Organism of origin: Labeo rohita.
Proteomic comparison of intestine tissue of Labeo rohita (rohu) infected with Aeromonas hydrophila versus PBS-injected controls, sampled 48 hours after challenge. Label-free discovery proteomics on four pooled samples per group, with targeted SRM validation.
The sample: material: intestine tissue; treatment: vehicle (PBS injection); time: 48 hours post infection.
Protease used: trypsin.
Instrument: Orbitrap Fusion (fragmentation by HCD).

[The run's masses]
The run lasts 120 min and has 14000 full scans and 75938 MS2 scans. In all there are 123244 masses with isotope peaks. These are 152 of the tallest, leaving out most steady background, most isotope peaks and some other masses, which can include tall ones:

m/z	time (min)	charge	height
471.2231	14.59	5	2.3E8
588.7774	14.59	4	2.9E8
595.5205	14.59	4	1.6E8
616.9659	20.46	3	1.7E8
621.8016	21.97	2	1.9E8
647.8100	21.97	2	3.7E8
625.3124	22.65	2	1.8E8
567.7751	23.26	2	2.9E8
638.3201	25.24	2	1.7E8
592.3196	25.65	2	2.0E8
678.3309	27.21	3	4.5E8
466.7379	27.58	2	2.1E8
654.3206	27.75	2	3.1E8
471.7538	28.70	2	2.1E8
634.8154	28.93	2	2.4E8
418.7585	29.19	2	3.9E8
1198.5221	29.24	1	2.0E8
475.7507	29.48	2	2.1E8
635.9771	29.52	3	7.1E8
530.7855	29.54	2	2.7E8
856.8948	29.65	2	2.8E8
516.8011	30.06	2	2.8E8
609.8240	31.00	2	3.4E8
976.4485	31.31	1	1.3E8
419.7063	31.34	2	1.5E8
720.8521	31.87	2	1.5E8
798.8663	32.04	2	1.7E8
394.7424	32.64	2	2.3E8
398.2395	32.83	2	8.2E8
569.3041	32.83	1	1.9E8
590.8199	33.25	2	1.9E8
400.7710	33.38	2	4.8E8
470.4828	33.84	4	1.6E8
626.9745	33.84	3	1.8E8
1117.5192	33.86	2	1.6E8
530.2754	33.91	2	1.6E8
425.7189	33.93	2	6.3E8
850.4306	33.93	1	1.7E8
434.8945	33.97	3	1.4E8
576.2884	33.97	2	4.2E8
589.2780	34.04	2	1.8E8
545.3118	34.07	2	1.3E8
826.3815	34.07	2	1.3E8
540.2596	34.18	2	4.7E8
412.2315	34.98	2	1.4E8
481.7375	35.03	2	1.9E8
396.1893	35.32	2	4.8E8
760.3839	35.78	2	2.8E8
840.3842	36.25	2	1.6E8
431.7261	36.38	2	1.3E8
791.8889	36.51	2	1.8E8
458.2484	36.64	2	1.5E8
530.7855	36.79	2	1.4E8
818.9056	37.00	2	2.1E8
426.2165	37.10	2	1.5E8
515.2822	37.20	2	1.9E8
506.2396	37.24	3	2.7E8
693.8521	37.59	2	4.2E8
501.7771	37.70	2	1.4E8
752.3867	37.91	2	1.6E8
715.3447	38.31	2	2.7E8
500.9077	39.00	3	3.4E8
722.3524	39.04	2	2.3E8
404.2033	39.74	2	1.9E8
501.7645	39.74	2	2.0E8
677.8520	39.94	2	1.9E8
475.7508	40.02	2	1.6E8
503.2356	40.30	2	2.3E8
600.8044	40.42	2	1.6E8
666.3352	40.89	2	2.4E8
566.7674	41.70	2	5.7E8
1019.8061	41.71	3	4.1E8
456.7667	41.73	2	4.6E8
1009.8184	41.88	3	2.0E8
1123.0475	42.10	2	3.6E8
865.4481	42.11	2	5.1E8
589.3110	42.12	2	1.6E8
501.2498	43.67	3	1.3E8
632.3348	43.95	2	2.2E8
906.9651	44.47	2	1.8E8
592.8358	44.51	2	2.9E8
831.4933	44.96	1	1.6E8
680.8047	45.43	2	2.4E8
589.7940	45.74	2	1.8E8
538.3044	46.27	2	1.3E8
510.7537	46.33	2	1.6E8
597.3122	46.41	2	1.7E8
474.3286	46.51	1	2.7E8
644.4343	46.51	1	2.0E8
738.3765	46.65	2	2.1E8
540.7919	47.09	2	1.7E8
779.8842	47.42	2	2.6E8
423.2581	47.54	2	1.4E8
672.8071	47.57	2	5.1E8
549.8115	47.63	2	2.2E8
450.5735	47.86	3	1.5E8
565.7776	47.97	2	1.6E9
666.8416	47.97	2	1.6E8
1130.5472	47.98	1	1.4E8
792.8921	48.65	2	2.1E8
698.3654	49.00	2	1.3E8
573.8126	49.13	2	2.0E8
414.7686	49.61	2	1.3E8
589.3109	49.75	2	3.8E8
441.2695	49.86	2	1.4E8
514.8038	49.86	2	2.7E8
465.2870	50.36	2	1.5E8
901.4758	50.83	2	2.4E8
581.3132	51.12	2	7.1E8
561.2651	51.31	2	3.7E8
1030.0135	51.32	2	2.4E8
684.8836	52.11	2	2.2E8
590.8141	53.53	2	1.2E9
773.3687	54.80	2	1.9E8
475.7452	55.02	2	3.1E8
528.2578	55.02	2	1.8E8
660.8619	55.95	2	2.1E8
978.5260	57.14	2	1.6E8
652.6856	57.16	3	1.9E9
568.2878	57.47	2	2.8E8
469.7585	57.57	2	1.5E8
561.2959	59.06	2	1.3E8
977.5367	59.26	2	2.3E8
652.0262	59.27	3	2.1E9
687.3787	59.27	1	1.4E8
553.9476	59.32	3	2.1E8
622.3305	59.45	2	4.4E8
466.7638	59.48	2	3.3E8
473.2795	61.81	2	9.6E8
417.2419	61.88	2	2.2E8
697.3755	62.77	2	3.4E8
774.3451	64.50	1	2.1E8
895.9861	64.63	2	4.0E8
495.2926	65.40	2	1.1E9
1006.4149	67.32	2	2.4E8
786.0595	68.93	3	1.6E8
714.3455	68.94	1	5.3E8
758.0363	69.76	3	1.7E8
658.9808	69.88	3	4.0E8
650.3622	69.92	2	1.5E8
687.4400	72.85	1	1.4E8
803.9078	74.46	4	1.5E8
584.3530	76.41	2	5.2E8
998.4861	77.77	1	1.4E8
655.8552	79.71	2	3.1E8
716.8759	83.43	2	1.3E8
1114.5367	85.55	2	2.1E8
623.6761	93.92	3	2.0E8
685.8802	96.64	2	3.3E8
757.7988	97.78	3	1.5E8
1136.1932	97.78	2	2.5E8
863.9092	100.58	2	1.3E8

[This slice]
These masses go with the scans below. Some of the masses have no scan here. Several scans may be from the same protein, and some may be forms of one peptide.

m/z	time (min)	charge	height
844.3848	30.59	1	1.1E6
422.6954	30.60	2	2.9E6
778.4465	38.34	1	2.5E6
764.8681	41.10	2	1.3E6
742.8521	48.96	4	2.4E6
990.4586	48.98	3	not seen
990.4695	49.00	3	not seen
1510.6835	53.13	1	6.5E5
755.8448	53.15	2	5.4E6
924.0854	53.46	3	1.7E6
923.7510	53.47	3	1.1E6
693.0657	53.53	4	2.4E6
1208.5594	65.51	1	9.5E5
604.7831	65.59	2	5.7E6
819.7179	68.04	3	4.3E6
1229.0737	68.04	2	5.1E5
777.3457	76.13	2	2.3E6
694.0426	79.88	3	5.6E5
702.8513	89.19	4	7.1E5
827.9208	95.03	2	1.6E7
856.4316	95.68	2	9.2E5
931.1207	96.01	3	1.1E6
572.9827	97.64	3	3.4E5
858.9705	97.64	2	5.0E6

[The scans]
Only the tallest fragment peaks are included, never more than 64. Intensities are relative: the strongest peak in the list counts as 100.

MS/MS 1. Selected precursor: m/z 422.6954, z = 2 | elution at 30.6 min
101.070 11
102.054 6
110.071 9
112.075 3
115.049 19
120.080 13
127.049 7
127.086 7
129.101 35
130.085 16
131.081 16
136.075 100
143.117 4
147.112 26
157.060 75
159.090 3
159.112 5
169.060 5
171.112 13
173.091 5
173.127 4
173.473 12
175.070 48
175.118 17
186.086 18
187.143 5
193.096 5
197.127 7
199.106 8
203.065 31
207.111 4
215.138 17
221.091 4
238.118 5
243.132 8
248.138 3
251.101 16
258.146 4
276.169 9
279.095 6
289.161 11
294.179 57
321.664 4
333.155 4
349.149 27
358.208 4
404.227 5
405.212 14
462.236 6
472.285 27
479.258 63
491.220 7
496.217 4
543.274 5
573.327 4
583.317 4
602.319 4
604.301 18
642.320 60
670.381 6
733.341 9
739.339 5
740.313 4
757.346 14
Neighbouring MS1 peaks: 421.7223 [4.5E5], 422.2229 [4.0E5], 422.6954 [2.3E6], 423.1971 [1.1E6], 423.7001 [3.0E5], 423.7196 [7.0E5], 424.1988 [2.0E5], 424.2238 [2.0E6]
Likeliest peptide: SDYGQFK
Assignment confidence: 90%
Source protein: Calreticulin (ROHU_021682, A0A498MZ23)
Assigned peaks: immonium Q 101.070, immonium F 120.080, y1-H2O 129.101, y1-NH3 130.085, immonium Y 136.075, y1 147.112, a2 175.070, int(GQ) 186.086, int(YG-CO) 193.096, b2 203.065, int(YG) 221.091, int(DY-CO) 251.101, y2-H2O 276.169, int(DY) 279.095, y2 294.179, y5++ 321.664, int(GQF) 333.155, int(YGQ) 349.149, y3-H2O 404.227, y3-NH3 405.212, y4-NH3 462.236, y4 479.258, int(YGQF) 496.217, y5 642.320, y6-H2O 739.339, y6-NH3 740.313, y6 757.346

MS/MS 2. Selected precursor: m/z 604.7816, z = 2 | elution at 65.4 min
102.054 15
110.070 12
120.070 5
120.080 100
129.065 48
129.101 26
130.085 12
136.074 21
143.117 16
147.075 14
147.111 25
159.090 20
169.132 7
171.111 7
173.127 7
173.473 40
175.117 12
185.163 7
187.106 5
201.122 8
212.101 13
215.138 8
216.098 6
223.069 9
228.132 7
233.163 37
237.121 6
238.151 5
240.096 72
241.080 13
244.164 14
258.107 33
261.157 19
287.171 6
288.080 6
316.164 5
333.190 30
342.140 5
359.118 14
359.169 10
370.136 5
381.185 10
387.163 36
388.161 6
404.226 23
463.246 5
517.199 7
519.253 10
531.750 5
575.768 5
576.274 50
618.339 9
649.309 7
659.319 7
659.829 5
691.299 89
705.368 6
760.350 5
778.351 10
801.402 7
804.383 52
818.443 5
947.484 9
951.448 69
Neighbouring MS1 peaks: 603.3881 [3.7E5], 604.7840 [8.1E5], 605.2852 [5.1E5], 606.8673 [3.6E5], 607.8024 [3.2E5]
Likeliest peptide: EQFLDGDAWK
Assignment confidence: 99%
Source protein: Calreticulin (ROHU_021682, A0A498MZ23)
Assigned peaks: a1 102.054, immonium F 120.080, y1-H2O 129.101, y1-NH3 130.085, y1 147.111, immonium W 159.090, int(FL-CO) 233.163, b2-H2O 240.096, b2-NH3 241.080, b2 258.107, int(FL) 261.157, int(DGD) 288.080, y2-NH3 316.164, y2 333.190, int(DGDA) 359.118, b3-H2O 387.163, y3 404.226, y4 519.253, y9-NH3++ 531.750, y5 576.274, y6 691.299, y7 804.383, y8 951.448

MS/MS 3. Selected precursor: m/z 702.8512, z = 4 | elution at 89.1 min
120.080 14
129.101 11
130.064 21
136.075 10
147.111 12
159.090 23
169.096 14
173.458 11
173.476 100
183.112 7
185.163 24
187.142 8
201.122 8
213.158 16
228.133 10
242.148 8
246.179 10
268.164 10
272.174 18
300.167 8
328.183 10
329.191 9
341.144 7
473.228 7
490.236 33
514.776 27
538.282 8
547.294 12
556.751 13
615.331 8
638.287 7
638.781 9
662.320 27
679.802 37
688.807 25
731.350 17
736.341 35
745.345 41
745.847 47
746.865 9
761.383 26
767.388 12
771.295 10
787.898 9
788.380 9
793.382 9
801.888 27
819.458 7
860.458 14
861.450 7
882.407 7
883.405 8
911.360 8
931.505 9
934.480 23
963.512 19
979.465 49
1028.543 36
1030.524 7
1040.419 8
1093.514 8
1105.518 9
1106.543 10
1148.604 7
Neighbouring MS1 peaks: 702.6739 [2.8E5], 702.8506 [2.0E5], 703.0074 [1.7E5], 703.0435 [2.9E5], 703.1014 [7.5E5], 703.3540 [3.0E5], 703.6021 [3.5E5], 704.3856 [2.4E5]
Likeliest peptide: C(cam)KDDELTHLYTLILNPDQTYEVK
Assignment confidence: 99%
Source protein: Calreticulin (ROHU_021682, A0A498MZ23)
Assigned peaks: y1-H2O 129.101, immonium Y 136.075, y1 147.111, y2 246.179, int(PDQ) 341.144, y8++ 490.236, y4 538.282, b9++ 556.751, b10++ 638.287, b11-H2O++ 679.802, b11++ 688.807, b12-H2O++ 736.341, b12++ 745.345, b12++ iso1 745.847, y6 767.388, b13-NH3++ 793.382, b13++ 801.888, y7 882.407, y7 iso1 883.405, y8 979.465, y9 1093.514

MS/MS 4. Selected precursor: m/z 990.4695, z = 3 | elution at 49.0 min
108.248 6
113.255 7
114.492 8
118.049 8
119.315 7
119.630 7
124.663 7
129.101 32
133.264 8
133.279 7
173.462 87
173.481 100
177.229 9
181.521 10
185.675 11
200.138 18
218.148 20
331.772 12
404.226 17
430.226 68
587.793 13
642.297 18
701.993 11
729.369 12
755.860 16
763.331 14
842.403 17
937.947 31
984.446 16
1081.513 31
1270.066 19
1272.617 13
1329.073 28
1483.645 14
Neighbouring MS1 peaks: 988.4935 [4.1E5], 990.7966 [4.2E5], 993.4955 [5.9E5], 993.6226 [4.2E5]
Likeliest peptide: AKIDDETDTKPEDWDKPENVPDPDAK as its M+1 isotope
Assignment confidence: 90%
Source protein: Calreticulin (ROHU_021682, A0A498MZ23)
Assigned peaks: y1-H2O 129.101, b2 200.138, y2 218.148, y4 430.226, y6 642.297, y13++ 755.860, y9 984.446, y10 1081.513, b22++ 1270.066

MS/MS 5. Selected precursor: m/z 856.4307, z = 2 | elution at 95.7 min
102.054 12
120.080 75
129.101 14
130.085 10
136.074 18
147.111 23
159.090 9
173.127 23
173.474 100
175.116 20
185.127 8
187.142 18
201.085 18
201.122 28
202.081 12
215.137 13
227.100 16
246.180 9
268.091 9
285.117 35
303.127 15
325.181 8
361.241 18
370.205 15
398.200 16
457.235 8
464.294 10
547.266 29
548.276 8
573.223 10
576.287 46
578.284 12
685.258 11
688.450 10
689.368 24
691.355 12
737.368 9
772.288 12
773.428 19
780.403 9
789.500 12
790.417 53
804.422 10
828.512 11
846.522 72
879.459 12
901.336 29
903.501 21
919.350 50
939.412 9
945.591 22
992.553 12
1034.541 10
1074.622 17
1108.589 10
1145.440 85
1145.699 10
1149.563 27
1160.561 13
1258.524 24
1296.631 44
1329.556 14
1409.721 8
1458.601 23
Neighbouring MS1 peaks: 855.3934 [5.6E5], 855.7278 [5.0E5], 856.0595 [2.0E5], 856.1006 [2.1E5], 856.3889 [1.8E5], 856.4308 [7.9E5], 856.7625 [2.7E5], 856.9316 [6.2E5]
Likeliest peptide: (cam)-SGTIFDNFLIADDVK
Assignment confidence: 60%
Source protein: Calreticulin (ROHU_021682, A0A498MZ23), if the peptide is right
Assigned peaks: immonium F 120.080, y1-H2O 129.101, y1-NH3 130.085, y1 147.111, b2 202.081, y2 246.180, b3-H2O 285.117, b3 303.127, b4-H2O 398.200, y5 547.266, y7 773.428, b8 939.412, y9 1034.541, y10 1149.563, y11 1296.631, y12 1409.721

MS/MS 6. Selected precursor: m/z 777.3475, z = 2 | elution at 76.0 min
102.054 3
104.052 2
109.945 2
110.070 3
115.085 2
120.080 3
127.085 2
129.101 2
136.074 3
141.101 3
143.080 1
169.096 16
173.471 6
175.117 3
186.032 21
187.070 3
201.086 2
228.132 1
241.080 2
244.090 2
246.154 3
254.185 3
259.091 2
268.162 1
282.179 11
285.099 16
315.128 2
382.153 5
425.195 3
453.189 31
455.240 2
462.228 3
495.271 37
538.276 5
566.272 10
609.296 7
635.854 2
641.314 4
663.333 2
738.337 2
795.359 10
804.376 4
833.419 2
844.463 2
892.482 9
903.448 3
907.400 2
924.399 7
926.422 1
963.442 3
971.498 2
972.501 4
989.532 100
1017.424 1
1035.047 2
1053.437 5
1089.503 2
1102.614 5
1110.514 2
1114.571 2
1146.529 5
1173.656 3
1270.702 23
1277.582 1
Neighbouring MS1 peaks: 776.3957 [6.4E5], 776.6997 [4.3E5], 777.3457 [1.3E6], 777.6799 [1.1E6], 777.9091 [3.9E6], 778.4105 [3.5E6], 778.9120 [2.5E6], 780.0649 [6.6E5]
Likeliest peptide: (carb)-AAEEFGNETWGATK
Assignment confidence: 35%
Source protein: Calreticulin (ROHU_021682, A0A498MZ23), if the peptide is right
Assigned peaks: immonium E 102.054, immonium F 120.080, y1-H2O 129.101, b3 315.128, y6 663.333, y9 963.442, y10 1110.514

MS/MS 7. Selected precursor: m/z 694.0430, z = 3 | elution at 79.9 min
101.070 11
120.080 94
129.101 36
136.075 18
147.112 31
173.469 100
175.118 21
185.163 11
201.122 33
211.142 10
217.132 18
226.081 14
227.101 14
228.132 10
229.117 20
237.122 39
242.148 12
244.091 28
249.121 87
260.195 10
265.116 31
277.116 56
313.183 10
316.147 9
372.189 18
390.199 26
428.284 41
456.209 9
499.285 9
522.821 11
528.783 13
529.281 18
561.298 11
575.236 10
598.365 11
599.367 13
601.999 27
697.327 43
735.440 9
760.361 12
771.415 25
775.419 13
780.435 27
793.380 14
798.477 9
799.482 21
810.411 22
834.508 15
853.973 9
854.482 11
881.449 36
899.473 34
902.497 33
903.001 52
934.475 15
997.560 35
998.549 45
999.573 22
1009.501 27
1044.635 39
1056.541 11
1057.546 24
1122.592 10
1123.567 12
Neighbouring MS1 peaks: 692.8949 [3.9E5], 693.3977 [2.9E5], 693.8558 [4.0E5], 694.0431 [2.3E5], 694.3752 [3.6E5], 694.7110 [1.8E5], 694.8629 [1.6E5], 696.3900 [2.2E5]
Likeliest peptide: FEPFSNEGKPLVIQFTVK
Assignment confidence: 90%
Source protein: Calreticulin (ROHU_021682, A0A498MZ23)
Assigned peaks: immonium Q 101.070, immonium F 120.080, y1-H2O 129.101, y1 147.112, a2 249.121, b2 277.116, y9++ 522.821, y16+++ 601.999, y6 735.440, y14++ 780.435, y7 834.508, y15++ 853.973, y15++ iso1 854.482, y16++ 902.497, y16++ iso1 903.001, y9 1044.635
Apparently also in the isolation window: TYLQALPYFDR, 2+, precursor 693.86. Ions: y1 175.118, b2 265.116, y5 697.327, y6 810.411, y7 881.449, y8 1009.501, y9 1122.592

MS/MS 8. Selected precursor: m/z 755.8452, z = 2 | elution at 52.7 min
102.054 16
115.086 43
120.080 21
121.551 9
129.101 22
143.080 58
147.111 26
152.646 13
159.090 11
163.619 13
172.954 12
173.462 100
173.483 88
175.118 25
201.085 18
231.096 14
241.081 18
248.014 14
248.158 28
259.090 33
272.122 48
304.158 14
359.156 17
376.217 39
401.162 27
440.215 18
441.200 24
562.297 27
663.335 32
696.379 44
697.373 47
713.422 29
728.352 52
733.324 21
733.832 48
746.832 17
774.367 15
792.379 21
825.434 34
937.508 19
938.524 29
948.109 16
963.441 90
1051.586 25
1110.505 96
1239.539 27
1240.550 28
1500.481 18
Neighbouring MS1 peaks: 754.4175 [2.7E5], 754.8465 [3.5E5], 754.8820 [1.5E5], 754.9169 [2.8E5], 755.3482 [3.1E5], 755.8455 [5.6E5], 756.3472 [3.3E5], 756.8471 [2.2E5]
Likeliest peptide: AAEEFGNETWGATK
Assignment confidence: 99%
Source protein: Calreticulin (ROHU_021682, A0A498MZ23)
Assigned peaks: immonium E 102.054, a2 115.086, immonium F 120.080, y1-H2O 129.101, b2 143.080, y1 147.111, immonium W 159.090, y2 248.158, b3 272.122, y4 376.217, b4 401.162, y5 562.297, y6 663.335, precursor-H2O++ 746.832, y7-H2O 774.367, y7 792.379, y9 963.441, y10 1110.505, y11 1239.539, y11 iso1 1240.550

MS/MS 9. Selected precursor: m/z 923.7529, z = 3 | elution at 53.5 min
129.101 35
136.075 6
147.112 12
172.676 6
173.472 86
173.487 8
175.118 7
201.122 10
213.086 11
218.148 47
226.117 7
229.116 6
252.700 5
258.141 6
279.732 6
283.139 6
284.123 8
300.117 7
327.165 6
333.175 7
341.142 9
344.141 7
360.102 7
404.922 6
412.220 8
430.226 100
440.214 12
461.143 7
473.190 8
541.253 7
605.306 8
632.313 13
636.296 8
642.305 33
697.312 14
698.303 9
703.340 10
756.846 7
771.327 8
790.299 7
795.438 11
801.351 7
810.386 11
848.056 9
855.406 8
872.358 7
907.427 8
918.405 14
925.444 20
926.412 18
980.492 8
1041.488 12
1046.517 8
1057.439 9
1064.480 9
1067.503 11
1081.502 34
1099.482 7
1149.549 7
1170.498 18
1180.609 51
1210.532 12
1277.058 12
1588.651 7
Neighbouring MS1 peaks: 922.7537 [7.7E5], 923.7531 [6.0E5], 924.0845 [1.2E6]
Likeliest peptide: IDDETDTKPEDWDKPENVPDPDAK
Assignment confidence: 99%
Source protein: Calreticulin (ROHU_021682, A0A498MZ23)
Assigned peaks: y1-H2O 129.101, y1 147.112, a2 201.122, int(PD) 213.086, y2 218.148, b2 229.116, int(PDA) 284.123, y3 333.175, int(PEN) 341.142, b3 344.141, int(DDE) 360.102, y4-H2O 412.220, y4 430.226, b4 473.190, y10++ 541.253, y11++ 605.306, y6 642.305, int(PEDWDK) 771.327, b7 790.299, y8 855.406, b8 918.405, y16++ 926.412, b18++ 1064.480, y10 1081.502, b20++ 1170.498, b21-NH3++ 1210.532

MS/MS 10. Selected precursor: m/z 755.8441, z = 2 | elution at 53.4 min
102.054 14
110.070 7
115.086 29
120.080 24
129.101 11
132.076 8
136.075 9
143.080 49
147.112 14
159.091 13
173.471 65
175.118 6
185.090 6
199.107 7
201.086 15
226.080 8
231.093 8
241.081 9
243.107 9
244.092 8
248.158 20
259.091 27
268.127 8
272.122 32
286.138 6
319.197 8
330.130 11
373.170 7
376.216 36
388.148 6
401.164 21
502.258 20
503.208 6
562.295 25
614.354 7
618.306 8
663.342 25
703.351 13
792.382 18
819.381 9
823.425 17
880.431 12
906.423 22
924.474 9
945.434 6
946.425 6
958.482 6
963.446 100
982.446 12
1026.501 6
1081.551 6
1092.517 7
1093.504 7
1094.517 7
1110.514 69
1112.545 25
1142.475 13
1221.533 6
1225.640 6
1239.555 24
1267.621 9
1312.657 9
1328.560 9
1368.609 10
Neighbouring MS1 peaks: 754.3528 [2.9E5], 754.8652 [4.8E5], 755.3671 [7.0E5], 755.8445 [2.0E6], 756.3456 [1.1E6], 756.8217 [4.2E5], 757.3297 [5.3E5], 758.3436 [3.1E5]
The same precursor as scan 8. Recurring here: that scan's y2, y4, y5, y6, y7, y9, y10 and y11.
Likeliest peptide: AAEEFGNETWGATK
Assignment confidence: 99%
Source protein: Calreticulin (ROHU_021682, A0A498MZ23)
Assigned peaks: immonium E 102.054, a2 115.086, immonium F 120.080, y1-H2O 129.101, b2 143.080, y1 147.112, immonium W 159.091, int(AE) 201.086, int(NE-H2O) 226.080, int(EE-H2O) 241.081, int(NE) 244.092, y2 248.158, int(EE) 259.091, b3 272.122, y3 319.197, a4 373.170, y4 376.216, b4 401.164, y5 562.295, y6 663.342, y7 792.382, y8 906.423, y9-H2O 945.434, y9-NH3 946.425, y9 963.446, y10 1110.514, y11 1239.555
Apparently also in the isolation window: SPWC(cam)YTTDPETR, 2+, precursor 756.83. Ions: y1 175.118, b2 185.090, y4 502.258, y7 819.381, y8 982.446, y9 1142.475

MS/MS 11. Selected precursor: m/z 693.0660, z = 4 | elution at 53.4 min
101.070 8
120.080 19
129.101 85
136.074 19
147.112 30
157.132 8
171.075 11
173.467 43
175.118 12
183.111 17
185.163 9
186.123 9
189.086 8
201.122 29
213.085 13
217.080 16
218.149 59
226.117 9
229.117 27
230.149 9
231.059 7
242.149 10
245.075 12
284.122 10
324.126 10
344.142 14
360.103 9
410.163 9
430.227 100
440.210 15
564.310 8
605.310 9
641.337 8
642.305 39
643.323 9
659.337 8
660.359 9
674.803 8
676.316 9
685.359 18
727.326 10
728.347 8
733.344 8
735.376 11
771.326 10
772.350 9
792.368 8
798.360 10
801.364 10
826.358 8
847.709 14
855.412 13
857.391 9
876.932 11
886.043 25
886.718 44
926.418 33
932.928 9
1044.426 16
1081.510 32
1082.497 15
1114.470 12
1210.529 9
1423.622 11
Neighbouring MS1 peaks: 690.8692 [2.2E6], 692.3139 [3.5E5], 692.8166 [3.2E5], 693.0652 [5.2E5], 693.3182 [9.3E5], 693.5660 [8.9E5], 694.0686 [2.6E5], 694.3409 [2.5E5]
The same neutral mass as scan 9, at another charge and at about the same time. The peaks in common include scan 9's y1, y2, y4, y6, y8, y10, y11++ and y16++.
Likeliest peptide: IDDETDTKPEDWDKPENVPDPDAK
Assignment confidence: 90%
Source protein: Calreticulin (ROHU_021682, A0A498MZ23)
Assigned peaks: y1-H2O 129.101, y1 147.112, a2 201.122, y2 218.149, b2 229.117, int(PDA) 284.122, b3 344.142, int(DDE) 360.103, y4 430.227, int(PENV) 440.210, y11++ 605.310, y6 642.305, int(PEDWDK) 771.326, y22+++ 847.709, y8 855.412, y23+++ 886.043, y16++ 926.418, y10 1081.510

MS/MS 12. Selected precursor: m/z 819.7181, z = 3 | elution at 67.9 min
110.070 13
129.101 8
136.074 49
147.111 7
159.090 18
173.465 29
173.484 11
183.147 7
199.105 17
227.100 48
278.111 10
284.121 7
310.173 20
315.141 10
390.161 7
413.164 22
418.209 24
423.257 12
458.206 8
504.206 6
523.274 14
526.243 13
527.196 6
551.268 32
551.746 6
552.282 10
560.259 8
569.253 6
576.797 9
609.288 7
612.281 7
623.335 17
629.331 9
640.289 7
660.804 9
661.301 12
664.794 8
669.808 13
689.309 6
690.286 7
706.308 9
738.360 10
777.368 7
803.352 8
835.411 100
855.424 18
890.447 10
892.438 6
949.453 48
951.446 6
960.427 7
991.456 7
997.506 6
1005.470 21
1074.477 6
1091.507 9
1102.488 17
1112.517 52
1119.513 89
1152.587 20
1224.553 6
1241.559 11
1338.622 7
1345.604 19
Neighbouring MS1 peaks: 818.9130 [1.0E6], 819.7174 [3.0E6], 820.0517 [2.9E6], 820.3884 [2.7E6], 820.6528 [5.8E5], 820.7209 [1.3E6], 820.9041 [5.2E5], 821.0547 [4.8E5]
Likeliest peptide: GAWVHPEIDNPEYNPDAEIYK
Assignment confidence: 99%
Source protein: Calreticulin (ROHU_021682, A0A498MZ23)
Assigned peaks: immonium H 110.070, y1-H2O 129.101, immonium Y 136.074, y1 147.111, immonium W 159.090, int(PE-CO) 199.105, int(PE) 227.100, int(YN) 278.111, int(PDA) 284.121, y2 310.173, b3 315.141, int(PEY) 390.161, int(PDAE) 413.164, y7++ 418.209, y3 423.257, int(NPEY) 504.206, a5 523.274, int(PDAEI) 526.243, b5 551.268, b10-NH3++ 551.746, b10++ 560.259, int(PEIDN) 569.253, y10-H2O++ 612.281, y5 623.335, y11-H2O++ 660.804, y11-NH3++ 661.301, b12-NH3++ 664.794, y11++ 669.808, int(PDAEIY) 689.309, y6 738.360, b7 777.368, b14-NH3++ 803.352, y7 835.411, b8 890.447, y8 949.453, b9 1005.470, b19++ 1074.477, b10-NH3 1102.488, y9 1112.517, b10 1119.513, y10 1241.559, b12 1345.604

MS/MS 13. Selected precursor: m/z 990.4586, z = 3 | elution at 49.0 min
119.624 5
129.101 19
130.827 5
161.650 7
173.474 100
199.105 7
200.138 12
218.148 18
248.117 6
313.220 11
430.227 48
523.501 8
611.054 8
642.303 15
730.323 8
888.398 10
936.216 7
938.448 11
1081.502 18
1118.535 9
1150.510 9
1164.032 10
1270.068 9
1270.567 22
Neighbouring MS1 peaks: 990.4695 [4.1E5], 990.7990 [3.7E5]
Likeliest peptide: AKIDDETDTKPEDWDKPENVPDPDAK as its M+1 isotope
Assignment confidence: 90%
Source protein: Calreticulin (ROHU_021682, A0A498MZ23)
Assigned peaks: y1-H2O 129.101, b2 200.138, y2 218.148, b3 313.220, y4 430.227, y6 642.303, b8 888.398, y10 1081.502, b20++ 1164.032, b22++ 1270.068, b22++ iso1 1270.567

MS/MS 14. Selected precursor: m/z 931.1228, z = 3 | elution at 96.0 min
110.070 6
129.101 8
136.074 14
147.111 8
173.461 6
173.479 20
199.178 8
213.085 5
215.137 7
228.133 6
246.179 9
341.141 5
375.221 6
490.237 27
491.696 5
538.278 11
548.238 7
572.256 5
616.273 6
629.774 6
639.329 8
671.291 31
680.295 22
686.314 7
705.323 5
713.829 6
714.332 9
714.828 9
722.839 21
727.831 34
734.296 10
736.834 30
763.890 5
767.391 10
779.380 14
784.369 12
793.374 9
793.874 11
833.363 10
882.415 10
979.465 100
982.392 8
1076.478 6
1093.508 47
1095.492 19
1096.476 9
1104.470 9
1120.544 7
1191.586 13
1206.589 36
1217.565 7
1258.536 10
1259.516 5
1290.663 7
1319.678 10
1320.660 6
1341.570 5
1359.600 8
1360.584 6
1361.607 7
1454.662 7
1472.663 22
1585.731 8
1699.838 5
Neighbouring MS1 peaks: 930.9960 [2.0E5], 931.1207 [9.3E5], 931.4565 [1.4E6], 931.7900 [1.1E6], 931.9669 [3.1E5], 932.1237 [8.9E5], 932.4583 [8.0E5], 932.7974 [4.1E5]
Compared with scan 3, this peptide measures about 17.03 Da lighter. The peaks in common include scan 3's y1, y2, y4, y6, y7, y8, y8++ and y9. Shifted by that mass, divided by the ion's charge: that scan's b9++ to 548.238, b10++ to 629.774, b11++ to 680.295, b12++ to 736.834, b13++ to 793.374.
Likeliest peptide: C(pyrocam)KDDELTHLYTLILNPDQTYEVK
Assignment confidence: 65%
Source protein: Calreticulin (ROHU_021682, A0A498MZ23), if the peptide is right
Assigned peaks: immonium H 110.070, y1-H2O 129.101, immonium Y 136.074, y1 147.111, int(PD) 213.085, int(LT) 215.137, int(LN) 228.133, y2 246.179, int(PDQ) 341.141, y3 375.221, y8++ 490.237, b8++ 491.696, y4 538.278, b9++ 548.238, b10++ 629.774, y5 639.329, b11-H2O++ 671.291, b11++ 680.295, b12-H2O++ 727.831, int(PDQTYE) 734.296, b12++ 736.834, y6 767.391, b13-H2O++ 784.369, b13++ 793.374, b13++ iso1 793.874, y7 882.415, y8 979.465, b8 982.392, y9-NH3 1076.478, y9 1093.508, y10 1206.589, b10 1258.536, y11 1319.678, b11-H2O 1341.570, b12-H2O 1454.662, b12 1472.663, b13 1585.731

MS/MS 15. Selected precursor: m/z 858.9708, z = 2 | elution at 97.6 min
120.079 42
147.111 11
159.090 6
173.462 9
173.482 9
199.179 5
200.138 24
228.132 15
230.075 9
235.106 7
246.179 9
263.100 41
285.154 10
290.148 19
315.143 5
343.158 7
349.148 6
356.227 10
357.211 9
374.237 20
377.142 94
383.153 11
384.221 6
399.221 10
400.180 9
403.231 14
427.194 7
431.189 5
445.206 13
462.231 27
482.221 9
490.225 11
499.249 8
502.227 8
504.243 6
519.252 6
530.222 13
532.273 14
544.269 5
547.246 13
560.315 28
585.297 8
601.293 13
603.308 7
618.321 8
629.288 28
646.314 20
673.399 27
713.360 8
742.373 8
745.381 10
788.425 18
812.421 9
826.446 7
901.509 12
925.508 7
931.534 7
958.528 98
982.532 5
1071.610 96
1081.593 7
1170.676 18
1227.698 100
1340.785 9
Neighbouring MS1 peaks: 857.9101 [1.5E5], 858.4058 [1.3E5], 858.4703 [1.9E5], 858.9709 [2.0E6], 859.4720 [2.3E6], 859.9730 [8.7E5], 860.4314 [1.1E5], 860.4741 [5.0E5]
Likeliest peptide: FDNIGVIGLDLWQVK
Assignment confidence: 99%
Source protein: Calreticulin (ROHU_021682, A0A498MZ23)
Assigned peaks: immonium F 120.079, y1 147.111, immonium W 159.090, int(NI-CO) 200.138, int(NI) 228.132, int(DN) 230.075, a2 235.106, y2 246.179, b2 263.100, int(NIG) 285.154, int(WQ) 315.143, int(DNI) 343.158, a3 349.148, y3-H2O 356.227, y3-NH3 357.211, y3 374.237, b3 377.142, int(NIGV) 384.221, int(IGLD) 399.221, int(DNIG) 400.180, a4 462.231, b4 490.225, a5 519.252, b5-NH3 530.222, b5 547.246, y4 560.315, a6 618.321, b6-NH3 629.288, b6 646.314, y5 673.399, b7-NH3 742.373, y6 788.425, y7 901.509, y8 958.528, y9 1071.610, y10 1170.676, y11 1227.698, y12 1340.785

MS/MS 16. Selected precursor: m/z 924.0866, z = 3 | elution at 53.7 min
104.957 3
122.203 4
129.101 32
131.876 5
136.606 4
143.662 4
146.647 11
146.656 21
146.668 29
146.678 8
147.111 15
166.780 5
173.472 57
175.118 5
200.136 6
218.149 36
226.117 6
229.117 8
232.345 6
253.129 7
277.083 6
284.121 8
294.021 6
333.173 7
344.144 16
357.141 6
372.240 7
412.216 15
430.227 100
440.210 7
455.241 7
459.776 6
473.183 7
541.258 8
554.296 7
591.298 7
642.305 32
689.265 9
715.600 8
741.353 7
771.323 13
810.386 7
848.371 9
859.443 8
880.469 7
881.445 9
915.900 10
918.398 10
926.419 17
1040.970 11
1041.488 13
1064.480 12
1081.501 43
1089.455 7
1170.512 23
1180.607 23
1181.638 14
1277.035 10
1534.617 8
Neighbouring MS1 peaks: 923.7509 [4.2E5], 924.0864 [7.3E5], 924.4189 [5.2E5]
Likeliest peptide: IDDETDTKPEDWDKPENVPDPDAK as its M+1 isotope
Assignment confidence: 90%
Source protein: Calreticulin (ROHU_021682, A0A498MZ23)
Assigned peaks: y1-H2O 129.101, y1 147.111, y2-H2O 200.136, y2 218.149, b2 229.117, int(PDA) 284.121, y3 333.173, b3 344.144, y4-H2O 412.216, y4 430.227, int(PENV) 440.210, b4 473.183, y10++ 541.258, y6 642.305, b6 689.265, int(PEDWDK) 771.323, b8 918.398, y16++ 926.419, b18++ 1064.480, y10 1081.501, b20++ 1170.512

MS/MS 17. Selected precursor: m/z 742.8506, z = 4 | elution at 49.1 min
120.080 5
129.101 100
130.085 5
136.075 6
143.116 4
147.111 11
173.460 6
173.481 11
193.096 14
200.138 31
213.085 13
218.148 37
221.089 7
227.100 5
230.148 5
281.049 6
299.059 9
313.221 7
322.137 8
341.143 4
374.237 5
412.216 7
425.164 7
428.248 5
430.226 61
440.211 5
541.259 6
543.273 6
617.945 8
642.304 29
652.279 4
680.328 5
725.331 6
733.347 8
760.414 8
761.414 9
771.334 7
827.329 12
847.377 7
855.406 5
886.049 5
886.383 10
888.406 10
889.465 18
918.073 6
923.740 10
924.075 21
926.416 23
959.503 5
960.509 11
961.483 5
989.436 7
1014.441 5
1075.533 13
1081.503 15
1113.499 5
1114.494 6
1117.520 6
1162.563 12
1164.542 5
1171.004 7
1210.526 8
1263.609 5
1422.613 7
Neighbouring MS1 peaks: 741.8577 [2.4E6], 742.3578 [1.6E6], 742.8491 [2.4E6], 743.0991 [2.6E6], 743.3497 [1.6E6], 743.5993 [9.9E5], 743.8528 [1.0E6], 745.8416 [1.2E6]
Relative to scan 9, the neutral mass is about 199.14 Da heavier. The peaks in common include that scan's y1, y2, y4, y6, y8, y10, y10++ and y16++. Shifted by that mass: that scan's b2 to 428.248 (b4 here), b3 to 543.273 (b5 here), b7 to 989.436 (b9 here), b8 to 1117.520 (b10 here).
Likeliest peptide: AKIDDETDTKPEDWDKPENVPDPDAK
Assignment confidence: 99%
Source protein: Calreticulin (ROHU_021682, A0A498MZ23)
Assigned peaks: y1-H2O 129.101, y1-NH3 130.085, y1 147.111, b2 200.138, int(PD) 213.085, y2 218.148, int(PE) 227.100, int(TK) 230.148, b3 313.221, int(PEN) 341.143, y4-H2O 412.216, int(PDPD) 425.164, b4 428.248, y4 430.226, int(PENV) 440.211, y10++ 541.259, b5 543.273, y16+++ 617.945, y6 642.304, y8 855.406, y23+++ 886.049, y23+++ iso1 886.383, y24+++ 923.740, y24+++ iso1 924.075, y16++ 926.416, b9 989.436, y10 1081.503, b19++ 1114.494, b10 1117.520

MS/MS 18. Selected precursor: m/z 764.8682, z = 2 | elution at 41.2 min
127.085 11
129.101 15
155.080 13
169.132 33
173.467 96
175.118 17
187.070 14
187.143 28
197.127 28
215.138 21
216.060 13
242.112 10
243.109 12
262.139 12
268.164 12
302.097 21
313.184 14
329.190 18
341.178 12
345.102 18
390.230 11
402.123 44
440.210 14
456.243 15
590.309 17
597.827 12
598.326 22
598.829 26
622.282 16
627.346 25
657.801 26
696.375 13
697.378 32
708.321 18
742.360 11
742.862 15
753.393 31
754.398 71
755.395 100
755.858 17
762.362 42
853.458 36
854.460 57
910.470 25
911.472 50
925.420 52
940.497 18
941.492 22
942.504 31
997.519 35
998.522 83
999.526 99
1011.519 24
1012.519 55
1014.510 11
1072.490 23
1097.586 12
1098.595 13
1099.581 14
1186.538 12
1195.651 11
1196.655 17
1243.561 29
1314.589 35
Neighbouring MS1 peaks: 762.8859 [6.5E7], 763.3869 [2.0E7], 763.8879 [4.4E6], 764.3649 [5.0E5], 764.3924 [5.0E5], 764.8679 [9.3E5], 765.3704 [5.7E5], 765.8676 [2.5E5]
Likeliest peptide: LTAGNFYGDAEKDK
Assignment confidence: 99%
Source protein: Calreticulin (ROHU_021682, A0A498MZ23)
Assigned peaks: y1-H2O 129.101, a2 187.143, b2-H2O 197.127, b2 215.138, int(AGN) 243.109, y2 262.139, b3-H2O 268.164, y3 390.230, b5-NH3 440.210, y5 590.309, y11++ 622.282, y12++ 657.801, y13++ 708.321, precursor-H2O++ 755.858, y7 762.362, y8 925.420, y9 1072.490, y10 1186.538, y11 1243.561, y12 1314.589

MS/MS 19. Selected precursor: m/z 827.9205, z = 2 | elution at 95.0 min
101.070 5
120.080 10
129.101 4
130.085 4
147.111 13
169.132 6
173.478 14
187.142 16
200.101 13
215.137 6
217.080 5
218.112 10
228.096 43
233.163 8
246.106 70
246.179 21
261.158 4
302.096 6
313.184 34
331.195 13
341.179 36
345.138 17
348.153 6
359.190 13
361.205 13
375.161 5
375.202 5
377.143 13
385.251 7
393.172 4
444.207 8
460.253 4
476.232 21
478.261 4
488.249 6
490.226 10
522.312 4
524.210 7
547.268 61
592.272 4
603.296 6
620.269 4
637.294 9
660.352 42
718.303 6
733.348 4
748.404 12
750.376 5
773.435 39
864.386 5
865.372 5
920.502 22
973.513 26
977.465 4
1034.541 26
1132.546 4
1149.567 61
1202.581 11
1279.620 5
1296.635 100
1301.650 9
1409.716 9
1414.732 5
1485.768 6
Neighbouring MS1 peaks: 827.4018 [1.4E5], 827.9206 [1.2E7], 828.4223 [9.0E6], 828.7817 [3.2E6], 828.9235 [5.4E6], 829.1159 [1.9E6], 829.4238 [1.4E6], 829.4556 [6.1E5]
Likeliest peptide: SGTIFDNFLIADDVK
Assignment confidence: 99%
Source protein: Calreticulin (ROHU_021682, A0A498MZ23)
Assigned peaks: immonium F 120.080, y1-H2O 129.101, y1-NH3 130.085, y1 147.111, int(TI-CO) 187.142, int(TI) 215.137, a3 218.112, b3-H2O 228.096, int(IF-CO) 233.163, b3 246.106, y2 246.179, int(IF) 261.158, int(ADD) 302.096, a4 331.195, b4-H2O 341.179, b4 359.190, y3 361.205, int(NFL) 375.202, int(FDN) 377.143, y4 476.232, b5-H2O 488.249, int(IFDN) 490.226, int(FDNF) 524.210, y5 547.268, y6 660.352, b7-NH3 718.303, y7 773.435, b8-H2O 864.386, b8-NH3 865.372, y8 920.502, b9-H2O 977.465, y9 1034.541, y10-NH3 1132.546, y10 1149.567, y11-NH3 1279.620, y11 1296.635, y12 1409.716

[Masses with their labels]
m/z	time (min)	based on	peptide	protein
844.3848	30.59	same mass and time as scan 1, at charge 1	SDYGQFK	Calreticulin (A0A498MZ23)
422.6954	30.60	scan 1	SDYGQFK	Calreticulin (A0A498MZ23)
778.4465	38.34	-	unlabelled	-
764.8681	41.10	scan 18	LTAGNFYGDAEKDK	Calreticulin (A0A498MZ23)
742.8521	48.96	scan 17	AKIDDETDTKPEDWDKPENVPDPDAK	Calreticulin (A0A498MZ23)
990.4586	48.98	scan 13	AKIDDETDTKPEDWDKPENVPDPDAK as its M+1 isotope	Calreticulin (A0A498MZ23)
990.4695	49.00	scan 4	AKIDDETDTKPEDWDKPENVPDPDAK as its M+1 isotope	Calreticulin (A0A498MZ23)
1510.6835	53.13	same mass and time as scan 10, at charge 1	AAEEFGNETWGATK	Calreticulin (A0A498MZ23)
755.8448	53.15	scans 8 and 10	AAEEFGNETWGATK	Calreticulin (A0A498MZ23)
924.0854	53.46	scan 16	IDDETDTKPEDWDKPENVPDPDAK as its M+1 isotope	Calreticulin (A0A498MZ23)
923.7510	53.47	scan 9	IDDETDTKPEDWDKPENVPDPDAK	Calreticulin (A0A498MZ23)
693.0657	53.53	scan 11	IDDETDTKPEDWDKPENVPDPDAK	Calreticulin (A0A498MZ23)
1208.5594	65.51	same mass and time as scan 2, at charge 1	EQFLDGDAWK	Calreticulin (A0A498MZ23)
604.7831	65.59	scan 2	EQFLDGDAWK	Calreticulin (A0A498MZ23)
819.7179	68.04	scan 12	GAWVHPEIDNPEYNPDAEIYK	Calreticulin (A0A498MZ23)
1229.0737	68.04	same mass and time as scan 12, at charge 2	GAWVHPEIDNPEYNPDAEIYK	Calreticulin (A0A498MZ23)
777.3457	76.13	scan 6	(carb)-AAEEFGNETWGATK (only a guess)	Calreticulin (A0A498MZ23), if the peptide is right
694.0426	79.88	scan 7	FEPFSNEGKPLVIQFTVK	Calreticulin (A0A498MZ23)
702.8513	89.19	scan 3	C(cam)KDDELTHLYTLILNPDQTYEVK	Calreticulin (A0A498MZ23)
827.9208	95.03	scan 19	SGTIFDNFLIADDVK	Calreticulin (A0A498MZ23)
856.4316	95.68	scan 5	(cam)-SGTIFDNFLIADDVK (uncertain)	Calreticulin (A0A498MZ23), if the peptide is right
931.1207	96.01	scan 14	C(pyrocam)KDDELTHLYTLILNPDQTYEVK (uncertain)	Calreticulin (A0A498MZ23), if the peptide is right
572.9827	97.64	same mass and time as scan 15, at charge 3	FDNIGVIGLDLWQVK	Calreticulin (A0A498MZ23)
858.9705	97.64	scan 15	FDNIGVIGLDLWQVK	Calreticulin (A0A498MZ23)

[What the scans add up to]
- Scans 1, 2, 3, 4, 7, 8, 9, 10, 11, 12, 13, 15, 16, 17, 18 and 19: 11 peptides of Calreticulin (ROHU_021682, A0A498MZ23). These scans cover residues 27-36, 46-66, 83-100, 165-187, 225-250 and 289-353 of its 1143 residues. Scans 5, 6 and 14 may belong here too.